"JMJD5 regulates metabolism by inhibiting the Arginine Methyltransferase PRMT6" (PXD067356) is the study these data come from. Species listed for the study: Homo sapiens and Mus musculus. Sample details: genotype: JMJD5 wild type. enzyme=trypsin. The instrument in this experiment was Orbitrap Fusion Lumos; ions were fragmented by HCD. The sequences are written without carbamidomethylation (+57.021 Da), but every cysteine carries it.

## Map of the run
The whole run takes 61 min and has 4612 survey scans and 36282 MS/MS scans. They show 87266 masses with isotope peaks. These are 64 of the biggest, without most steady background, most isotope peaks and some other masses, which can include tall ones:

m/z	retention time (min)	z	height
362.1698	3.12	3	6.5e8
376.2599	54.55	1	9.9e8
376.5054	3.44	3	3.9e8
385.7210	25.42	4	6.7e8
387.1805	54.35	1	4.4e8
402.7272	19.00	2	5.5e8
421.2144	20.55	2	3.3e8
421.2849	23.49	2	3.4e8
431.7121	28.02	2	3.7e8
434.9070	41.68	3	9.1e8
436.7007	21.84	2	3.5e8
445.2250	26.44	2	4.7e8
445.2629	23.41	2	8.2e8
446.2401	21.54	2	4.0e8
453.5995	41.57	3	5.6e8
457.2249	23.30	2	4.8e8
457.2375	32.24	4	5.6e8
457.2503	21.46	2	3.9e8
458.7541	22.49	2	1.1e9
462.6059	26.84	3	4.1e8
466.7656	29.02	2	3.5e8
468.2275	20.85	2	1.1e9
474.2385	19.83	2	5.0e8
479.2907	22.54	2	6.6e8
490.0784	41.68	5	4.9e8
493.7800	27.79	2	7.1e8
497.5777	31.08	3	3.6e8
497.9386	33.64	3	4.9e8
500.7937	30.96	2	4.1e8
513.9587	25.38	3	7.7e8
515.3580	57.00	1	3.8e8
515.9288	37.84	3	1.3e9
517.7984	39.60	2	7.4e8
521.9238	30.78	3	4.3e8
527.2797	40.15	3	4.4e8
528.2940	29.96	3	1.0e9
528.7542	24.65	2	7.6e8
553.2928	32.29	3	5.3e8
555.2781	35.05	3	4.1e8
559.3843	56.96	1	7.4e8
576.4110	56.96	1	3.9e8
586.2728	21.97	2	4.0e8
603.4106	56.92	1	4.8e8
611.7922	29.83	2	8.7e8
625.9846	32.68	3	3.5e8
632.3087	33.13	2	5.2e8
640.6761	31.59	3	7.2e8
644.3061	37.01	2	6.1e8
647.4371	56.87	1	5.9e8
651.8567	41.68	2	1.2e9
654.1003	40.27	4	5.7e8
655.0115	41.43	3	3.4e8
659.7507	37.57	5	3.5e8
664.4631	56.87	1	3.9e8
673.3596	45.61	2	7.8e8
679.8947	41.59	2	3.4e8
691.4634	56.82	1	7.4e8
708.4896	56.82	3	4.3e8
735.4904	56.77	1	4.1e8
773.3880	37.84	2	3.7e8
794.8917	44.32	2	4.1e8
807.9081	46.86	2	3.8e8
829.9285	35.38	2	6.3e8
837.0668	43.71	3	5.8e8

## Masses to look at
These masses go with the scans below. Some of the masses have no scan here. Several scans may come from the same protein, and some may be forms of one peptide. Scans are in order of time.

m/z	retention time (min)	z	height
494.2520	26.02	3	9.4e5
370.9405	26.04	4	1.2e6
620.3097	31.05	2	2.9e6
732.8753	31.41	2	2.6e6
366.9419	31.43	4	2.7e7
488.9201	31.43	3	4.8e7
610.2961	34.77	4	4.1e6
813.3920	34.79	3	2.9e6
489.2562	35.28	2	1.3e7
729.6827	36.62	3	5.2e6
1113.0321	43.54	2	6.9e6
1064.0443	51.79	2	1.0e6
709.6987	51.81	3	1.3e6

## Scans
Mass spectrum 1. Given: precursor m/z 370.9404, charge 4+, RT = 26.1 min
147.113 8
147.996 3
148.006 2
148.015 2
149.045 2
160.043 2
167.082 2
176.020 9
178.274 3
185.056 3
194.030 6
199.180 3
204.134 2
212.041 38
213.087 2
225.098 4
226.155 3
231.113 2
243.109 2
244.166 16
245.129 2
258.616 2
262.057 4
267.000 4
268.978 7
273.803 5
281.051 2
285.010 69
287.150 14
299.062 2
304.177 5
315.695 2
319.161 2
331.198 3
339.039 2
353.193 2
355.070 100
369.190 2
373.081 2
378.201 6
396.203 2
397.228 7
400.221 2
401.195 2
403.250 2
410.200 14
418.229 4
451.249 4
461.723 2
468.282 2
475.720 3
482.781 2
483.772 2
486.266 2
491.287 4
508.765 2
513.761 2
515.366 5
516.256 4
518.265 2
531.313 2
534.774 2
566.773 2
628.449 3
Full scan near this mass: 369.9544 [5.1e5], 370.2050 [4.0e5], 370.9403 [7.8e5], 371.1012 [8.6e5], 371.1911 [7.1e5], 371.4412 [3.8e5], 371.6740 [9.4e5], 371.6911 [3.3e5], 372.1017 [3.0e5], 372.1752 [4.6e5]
Best hit: FRPDM[+15.9949]RMLSSPK
Confidence in the match: 0.90
Other contenders: FRPDMRM[+15.9949]LSSPK - 0.10
Protein: Afadin (AFDN, P55196)
Peak assignments, taking the likeliest candidate:
- 244.166: y(2)
- 410.200: b(6)++
- 287.150: b(2)-NH3
- 147.113: y(1)
- 304.177: b(2)
- 273.803: b(6)+++
- 418.229: y(4)
- 516.256: b(4)
- 331.198: y(3)
- 475.720: b(7)++
- 226.155: y(2)-H2O
- 400.221: y(4)-H2O
- 531.313: y(5)
- 401.195: b(6)-H2O++
- 566.773: b(9)-H2O++

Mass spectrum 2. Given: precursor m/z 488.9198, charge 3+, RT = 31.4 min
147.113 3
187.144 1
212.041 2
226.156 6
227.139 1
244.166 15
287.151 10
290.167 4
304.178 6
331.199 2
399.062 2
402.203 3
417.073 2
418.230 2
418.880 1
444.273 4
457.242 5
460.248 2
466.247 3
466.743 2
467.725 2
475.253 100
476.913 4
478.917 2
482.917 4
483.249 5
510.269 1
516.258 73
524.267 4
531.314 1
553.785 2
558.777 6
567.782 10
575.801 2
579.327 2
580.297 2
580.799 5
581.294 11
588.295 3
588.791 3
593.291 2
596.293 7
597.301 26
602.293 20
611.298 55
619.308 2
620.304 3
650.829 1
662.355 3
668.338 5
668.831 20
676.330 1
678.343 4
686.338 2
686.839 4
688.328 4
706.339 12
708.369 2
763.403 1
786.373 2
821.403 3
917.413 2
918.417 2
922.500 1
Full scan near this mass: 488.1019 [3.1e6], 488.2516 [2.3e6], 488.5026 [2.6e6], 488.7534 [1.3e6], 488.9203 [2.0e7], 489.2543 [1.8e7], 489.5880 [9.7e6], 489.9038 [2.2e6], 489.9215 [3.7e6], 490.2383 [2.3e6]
Relative to scan 1, the neutral mass is about 15.99 Da lighter. The peaks in common include that scan's b(2), b(4), y(1), y(2), y(3), y(4) and y(5). Shifted by that mass, divided by the ion's charge: scan 1's b(6)++ to 402.203, b(7)++ to 467.725.
Best hit: FRPDMRMLSSPK
Confidence in the match: 0.99
Protein: Afadin (AFDN, P55196)
Peak assignments:
- 475.253: y(8)++
- 516.258: b(4)
- 611.298: b(10)++
- 602.293: b(10)-H2O++
- 244.166: y(2)
- 581.294: y(10)++
- 567.782: b(9)++
- 287.151: b(2)-NH3
- 304.178: b(2)
- 226.156: y(2)-H2O
- 558.777: b(9)-H2O++
- 483.249: precursor-NH3+++
- 524.267: b(8)++
- 482.917: precursor-H2O+++
- 402.203: b(6)++
- 466.247: y(8)-H2O++
- 662.355: y(6)
- 147.113: y(1)
- 467.725: b(7)++
- 466.743: y(8)-NH3++
- 786.373: b(6)-NH3
- 331.199: y(3)
- 917.413: b(7)-NH3
- 418.230: y(4)
- 531.314: y(5)
- 227.139: y(2)-NH3

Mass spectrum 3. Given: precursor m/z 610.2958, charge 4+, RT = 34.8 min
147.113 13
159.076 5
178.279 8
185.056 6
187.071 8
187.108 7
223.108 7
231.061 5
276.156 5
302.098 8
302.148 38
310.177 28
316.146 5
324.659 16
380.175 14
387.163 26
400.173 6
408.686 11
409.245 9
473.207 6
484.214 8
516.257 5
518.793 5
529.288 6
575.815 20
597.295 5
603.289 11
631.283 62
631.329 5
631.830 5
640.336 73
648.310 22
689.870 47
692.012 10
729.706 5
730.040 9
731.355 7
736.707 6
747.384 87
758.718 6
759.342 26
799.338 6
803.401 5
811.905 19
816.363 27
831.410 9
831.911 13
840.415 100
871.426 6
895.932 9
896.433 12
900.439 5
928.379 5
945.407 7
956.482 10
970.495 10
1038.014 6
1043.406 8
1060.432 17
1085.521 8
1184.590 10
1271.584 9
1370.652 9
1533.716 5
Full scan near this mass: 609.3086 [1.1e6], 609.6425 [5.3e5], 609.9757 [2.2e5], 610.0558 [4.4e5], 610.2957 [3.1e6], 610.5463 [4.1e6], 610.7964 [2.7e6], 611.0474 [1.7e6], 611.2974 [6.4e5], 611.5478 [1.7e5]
Best hit: DDRPFQGEDVENSRLAAEVYK
Confidence in the match: 0.99
Protein: Afadin (AFDN, P55196)
Peak assignments:
- 840.415: y(15)++
- 747.384: y(13)++
- 640.336: y(11)++
- 631.283: b(5)
- 689.870: y(12)++
- 310.177: y(2)
- 816.363: b(7)
- 387.163: b(3)
- 759.342: b(6)
- 575.815: y(10)++
- 811.905: y(14)++
- 1060.432: b(9)
- 380.175: b(6)++
- 147.113: y(1)
- 831.911: y(15)-NH3++
- 896.433: y(16)-NH3++ isotope
- 603.289: a(5)
- 408.686: b(7)++
- 895.932: y(16)-NH3++
- 831.410: y(15)-H2O++
- 409.245: y(3)
- 1043.406: b(9)-NH3
- 187.071: GE internal
- 484.214: b(4)
- 302.098: GED internal
- 945.407: b(8)
- 799.338: b(7)-NH3
- 736.707: y(19)+++
- 400.173: b(7)-NH3++
- 529.288: RPFQ internal
- 473.207: b(8)++
- 231.061: b(2)
- 518.793: y(9)++
- 928.379: b(8)-NH3
- 631.830: y(11)-H2O++ isotope
- 516.257: DRPF internal
- 159.076: GE-CO internal
- 316.146: b(5)++
- 631.329: y(11)-H2O++

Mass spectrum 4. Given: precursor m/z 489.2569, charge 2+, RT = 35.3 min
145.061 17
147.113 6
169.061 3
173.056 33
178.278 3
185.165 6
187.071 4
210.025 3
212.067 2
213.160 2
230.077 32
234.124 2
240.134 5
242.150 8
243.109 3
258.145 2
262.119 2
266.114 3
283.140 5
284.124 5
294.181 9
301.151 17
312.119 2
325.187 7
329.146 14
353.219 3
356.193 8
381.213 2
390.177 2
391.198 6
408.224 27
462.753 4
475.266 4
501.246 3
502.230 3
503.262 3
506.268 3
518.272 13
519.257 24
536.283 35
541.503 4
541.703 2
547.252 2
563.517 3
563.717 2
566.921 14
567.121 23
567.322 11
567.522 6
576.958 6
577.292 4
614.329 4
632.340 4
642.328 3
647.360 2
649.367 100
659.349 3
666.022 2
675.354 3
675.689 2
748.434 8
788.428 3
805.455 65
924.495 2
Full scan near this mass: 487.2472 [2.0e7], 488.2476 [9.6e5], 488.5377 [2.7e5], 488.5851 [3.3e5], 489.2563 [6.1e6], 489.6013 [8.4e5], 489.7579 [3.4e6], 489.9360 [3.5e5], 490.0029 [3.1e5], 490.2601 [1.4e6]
Best hit: [+43.0058]-EGVIQNFK
Confidence in the match: 0.90
Protein: Afadin (AFDN, P55196)
Peak assignments:
- 649.367: y(5)
- 805.455: y(7)
- 536.283: y(4)
- 173.056: b(1)
- 230.077: b(2)
- 408.224: y(3)
- 519.257: y(4)-NH3
- 301.151: a(3)
- 145.061: a(1)
- 329.146: b(3)
- 518.272: y(4)-H2O
- 294.181: y(2)
- 356.193: IQN internal
- 748.434: y(6)
- 242.150: IQ internal
- 325.187: y(5)++
- 185.165: VI-CO internal
- 147.113: y(1)
- 391.198: y(3)-NH3
- 632.340: y(5)-NH3
- 243.109: QN internal
- 788.428: y(7)-NH3
- 503.262: IQNF internal
- 234.124: NF-CO internal
- 212.067: b(2)-H2O
- 390.177: QNF internal
- 213.160: VI internal
- 262.119: NF internal

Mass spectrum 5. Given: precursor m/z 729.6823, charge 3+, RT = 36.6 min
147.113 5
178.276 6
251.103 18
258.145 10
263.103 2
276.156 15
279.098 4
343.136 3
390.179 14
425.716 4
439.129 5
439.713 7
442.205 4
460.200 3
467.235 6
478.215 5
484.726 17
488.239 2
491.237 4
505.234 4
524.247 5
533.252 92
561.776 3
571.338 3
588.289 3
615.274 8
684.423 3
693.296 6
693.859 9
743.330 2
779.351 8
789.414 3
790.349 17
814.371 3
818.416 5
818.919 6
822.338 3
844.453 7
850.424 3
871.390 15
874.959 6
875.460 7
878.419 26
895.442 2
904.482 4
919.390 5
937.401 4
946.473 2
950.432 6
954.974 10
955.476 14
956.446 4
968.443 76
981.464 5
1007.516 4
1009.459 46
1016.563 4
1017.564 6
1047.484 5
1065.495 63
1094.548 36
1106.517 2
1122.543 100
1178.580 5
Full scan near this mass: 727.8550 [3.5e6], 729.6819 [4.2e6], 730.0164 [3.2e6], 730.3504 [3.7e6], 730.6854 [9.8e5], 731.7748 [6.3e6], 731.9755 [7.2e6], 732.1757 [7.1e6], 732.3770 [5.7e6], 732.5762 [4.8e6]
Best hit: DYCIARVMLPPGAQHSDEK
Confidence in the match: 0.99
Protein: Afadin (AFDN, P55196)
Peak assignments:
- 1122.543: b(9)
- 533.252: y(10)++
- 968.443: y(9)
- 1065.495: y(10)
- 1009.459: b(8)
- 1094.548: a(9)
- 878.419: b(7)
- 251.103: a(2)
- 484.726: y(9)++
- 871.390: y(8)
- 276.156: y(2)
- 955.476: y(17)++ isotope
- 390.179: b(6)++
- 258.145: y(2)-H2O
- 954.974: y(17)++
- 779.351: b(6)
- 615.274: y(5)
- 439.713: b(7)++
- 875.460: y(16)++ isotope
- 818.919: y(15)++ isotope
- 950.432: y(9)-H2O
- 874.959: y(16)++
- 439.129: b(3)
- 1047.484: y(10)-H2O
- 818.416: y(15)++
- 981.464: a(8)
- 524.247: y(10)-H2O++
- 1178.580: y(11)
- 478.215: y(4)
- 147.113: y(1)
- 956.446: b(17)++
- 491.237: PGAQH internal
- 279.098: b(2)
- 505.234: b(8)++
- 588.289: PPGAQH internal
- 814.371: y(7)
- 460.200: y(4)-H2O
- 561.776: b(9)++
- 850.424: a(7)
- 743.330: y(6)

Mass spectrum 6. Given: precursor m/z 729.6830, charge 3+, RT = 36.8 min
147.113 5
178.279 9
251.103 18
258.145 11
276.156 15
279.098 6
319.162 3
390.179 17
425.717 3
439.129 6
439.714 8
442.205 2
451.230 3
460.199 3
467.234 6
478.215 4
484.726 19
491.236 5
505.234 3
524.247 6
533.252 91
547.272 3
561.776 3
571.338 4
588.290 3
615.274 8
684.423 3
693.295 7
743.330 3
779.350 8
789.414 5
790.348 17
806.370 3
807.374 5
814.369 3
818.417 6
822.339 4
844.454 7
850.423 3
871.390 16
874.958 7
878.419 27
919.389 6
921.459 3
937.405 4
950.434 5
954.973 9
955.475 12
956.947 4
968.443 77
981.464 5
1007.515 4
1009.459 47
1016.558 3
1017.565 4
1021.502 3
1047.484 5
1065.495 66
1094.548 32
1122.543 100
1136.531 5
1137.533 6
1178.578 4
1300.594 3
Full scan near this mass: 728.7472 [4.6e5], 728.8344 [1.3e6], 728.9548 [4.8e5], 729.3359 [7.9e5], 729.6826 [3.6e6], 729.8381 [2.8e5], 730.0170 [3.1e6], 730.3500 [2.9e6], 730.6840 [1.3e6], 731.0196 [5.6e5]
Same precursor as scan 5 and at about the same time. Shared peaks include that scan's y(9), y(9)++, y(10), y(10)++, y(11), y(15)++, y(16)++ and y(17)++.
Best hit: DYCIARVMLPPGAQHSDEK
Confidence in the match: 0.99
Protein: Afadin (AFDN, P55196)
Peak assignments:
- 1122.543: b(9)
- 533.252: y(10)++
- 968.443: y(9)
- 1065.495: y(10)
- 1009.459: b(8)
- 1094.548: a(9)
- 878.419: b(7)
- 484.726: y(9)++
- 251.103: a(2)
- 390.179: b(6)++
- 871.390: y(8)
- 276.156: y(2)
- 955.475: y(17)++ isotope
- 258.145: y(2)-H2O
- 954.973: y(17)++
- 615.274: y(5)
- 439.714: b(7)++
- 779.350: b(6)
- 874.958: y(16)++
- 818.417: y(15)++
- 524.247: y(10)-H2O++
- 439.129: b(3)
- 279.098: b(2)
- 1047.484: y(10)-H2O
- 981.464: a(8)
- 950.434: y(9)-H2O
- 147.113: y(1)
- 491.236: PGAQH internal
- 1178.578: y(11)
- 478.215: y(4)
- 460.199: y(4)-H2O
- 561.776: b(9)++
- 505.234: b(8)++
- 850.423: a(7)
- 743.330: y(6)
- 814.369: y(7)
- 588.290: PPGAQH internal
- 451.230: PPGAQ internal

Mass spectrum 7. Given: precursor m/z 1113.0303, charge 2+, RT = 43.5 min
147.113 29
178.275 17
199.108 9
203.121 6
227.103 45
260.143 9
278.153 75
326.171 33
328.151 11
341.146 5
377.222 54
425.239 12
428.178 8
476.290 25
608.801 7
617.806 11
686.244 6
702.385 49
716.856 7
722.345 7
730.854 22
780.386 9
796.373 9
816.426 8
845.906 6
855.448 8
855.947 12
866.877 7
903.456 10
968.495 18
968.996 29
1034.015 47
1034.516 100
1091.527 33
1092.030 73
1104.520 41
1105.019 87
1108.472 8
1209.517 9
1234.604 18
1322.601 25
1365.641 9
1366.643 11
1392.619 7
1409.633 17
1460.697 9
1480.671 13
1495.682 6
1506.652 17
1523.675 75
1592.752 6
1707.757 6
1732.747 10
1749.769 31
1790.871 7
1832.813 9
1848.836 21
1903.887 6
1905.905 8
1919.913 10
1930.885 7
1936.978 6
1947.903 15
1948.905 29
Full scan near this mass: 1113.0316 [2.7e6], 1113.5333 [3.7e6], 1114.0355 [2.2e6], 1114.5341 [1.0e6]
Best hit: [+43.0058]-DMPETSFTRTISNPEVVMK
Confidence in the match: 0.75
Protein: Afadin (AFDN, P55196), if the peptide is right
Peak assignments:
- 1034.516: y(18)++ isotope
- 1105.019: precursor-NH3++ isotope
- 278.153: y(2)
- 1523.675: b(13)
- 377.222: y(3)
- 702.385: y(6)
- 1034.015: y(18)++
- 227.103: PE internal
- 1104.520: precursor-NH3++
- 326.171: PEV internal
- 1749.769: b(15)
- 1948.905: b(17) isotope
- 147.113: y(1)
- 968.996: y(17)++ isotope
- 476.290: y(4)
- 1322.601: b(11)
- 1848.836: b(16)
- 968.495: y(17)++
- 1506.652: b(13)-NH3
- 1409.633: b(12)
- 1947.903: b(17)
- 855.947: y(15)++ isotope
- 425.239: PEVV internal
- 328.151: PET internal
- 1732.747: b(15)-NH3
- 1919.913: a(17)
- 903.456: y(8)
- 260.143: y(2)-H2O
- 1209.517: b(10)
- 199.108: PE-CO internal
- 428.178: SNPE internal
- 1108.472: b(9)
- 855.448: y(15)++
- 816.426: y(7)
- 1930.885: b(17)-NH3
- 866.877: b(15)-NH3++
- 1392.619: b(12)-NH3
- 1495.682: a(13)
- 686.244: b(6)-H2O
- 341.146: NPE internal

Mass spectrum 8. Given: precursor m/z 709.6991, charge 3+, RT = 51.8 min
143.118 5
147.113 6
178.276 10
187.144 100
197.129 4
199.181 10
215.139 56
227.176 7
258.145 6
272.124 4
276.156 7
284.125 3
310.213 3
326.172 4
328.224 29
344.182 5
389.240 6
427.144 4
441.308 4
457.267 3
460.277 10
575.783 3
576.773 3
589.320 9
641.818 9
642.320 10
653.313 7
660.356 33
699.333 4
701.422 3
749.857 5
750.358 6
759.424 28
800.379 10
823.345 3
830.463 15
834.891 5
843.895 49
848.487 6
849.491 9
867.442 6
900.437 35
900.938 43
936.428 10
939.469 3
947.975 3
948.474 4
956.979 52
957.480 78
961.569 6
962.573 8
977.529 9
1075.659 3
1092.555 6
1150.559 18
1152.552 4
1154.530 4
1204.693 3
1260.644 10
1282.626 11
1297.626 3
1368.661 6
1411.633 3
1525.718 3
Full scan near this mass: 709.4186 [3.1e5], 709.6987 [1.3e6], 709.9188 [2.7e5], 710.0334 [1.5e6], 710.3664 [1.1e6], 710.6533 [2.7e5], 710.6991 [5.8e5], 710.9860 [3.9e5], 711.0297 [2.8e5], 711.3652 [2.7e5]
Best hit: TILLSTTDPADFAVAEALEK with a sodium ion in place of a proton (+21.982 Da) (unlocalised)
Confidence in the match: 0.90
Protein: Afadin (AFDN, P55196)
Peak assignments:
- 187.144: a(2)
- 957.480: y(18)++ isotope
- 215.139: b(2)
- 956.979: y(18)++
- 843.895: y(16)++
- 900.938: y(17)++ isotope
- 900.437: y(17)++
- 660.356: y(6)
- 328.224: b(3)
- 759.424: y(7)
- 1150.559: b(11)
- 830.463: y(8)
- 800.379: y(15)++
- 199.181: IL-CO internal
- 1260.644: y(12)
- 460.277: y(4)
- 977.529: y(9)
- 589.320: y(5)
- 276.156: y(2)
- 227.176: IL internal
- 147.113: y(1)
- 750.358: y(14)++ isotope
- 1092.555: y(10)
- 389.240: y(3)
- 867.442: b(8)
- 258.145: y(2)-H2O
- 1368.661: b(13)
- 834.891: y(16)-H2O++
- 749.857: y(14)++
- 197.129: b(2)-H2O
- 427.144: STTD[+21.9819] internal
- 948.474: y(18)-NH3++
- 272.124: AEA internal
- 699.333: y(13)++
- 441.308: b(4)
- 310.213: b(3)-H2O
- 947.975: y(18)-H2O++
- 284.125: PAD internal
- 1297.626: b(12)

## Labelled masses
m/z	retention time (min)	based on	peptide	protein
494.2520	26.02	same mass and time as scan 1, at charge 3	FRPDM[+15.9949]RMLSSPK (site uncertain)	AFDN
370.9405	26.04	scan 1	FRPDM[+15.9949]RMLSSPK (site uncertain)	AFDN
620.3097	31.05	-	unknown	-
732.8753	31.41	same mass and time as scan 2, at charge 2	FRPDMRMLSSPK	AFDN
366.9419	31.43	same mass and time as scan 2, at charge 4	FRPDMRMLSSPK	AFDN
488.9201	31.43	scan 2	FRPDMRMLSSPK	AFDN
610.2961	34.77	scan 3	DDRPFQGEDVENSRLAAEVYK	AFDN
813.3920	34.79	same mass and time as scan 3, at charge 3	DDRPFQGEDVENSRLAAEVYK	AFDN
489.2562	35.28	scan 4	[+43.0058]-EGVIQNFK	AFDN
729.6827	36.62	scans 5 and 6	DYCIARVMLPPGAQHSDEK	AFDN
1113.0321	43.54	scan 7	[+43.0058]-DMPETSFTRTISNPEVVMK (uncertain)	AFDN, if the peptide is right
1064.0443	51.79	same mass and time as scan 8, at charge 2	TILLSTTDPADFAVAEALEK and a sodium ion in place of a proton (+21.982 Da), position not fixed by the fragments	AFDN
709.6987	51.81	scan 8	TILLSTTDPADFAVAEALEK and a sodium ion in place of a proton (+21.982 Da), position not fixed by the fragments	AFDN

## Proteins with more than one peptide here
- Scans 1, 2, 3, 4, 5, 6 and 8: 5 peptides of Afadin (AFDN, P55196). These scans cover residues 79-90, 151-158, 184-204, 265-284 and 294-312 of its 1824 residues. Scan 7 may belong here too.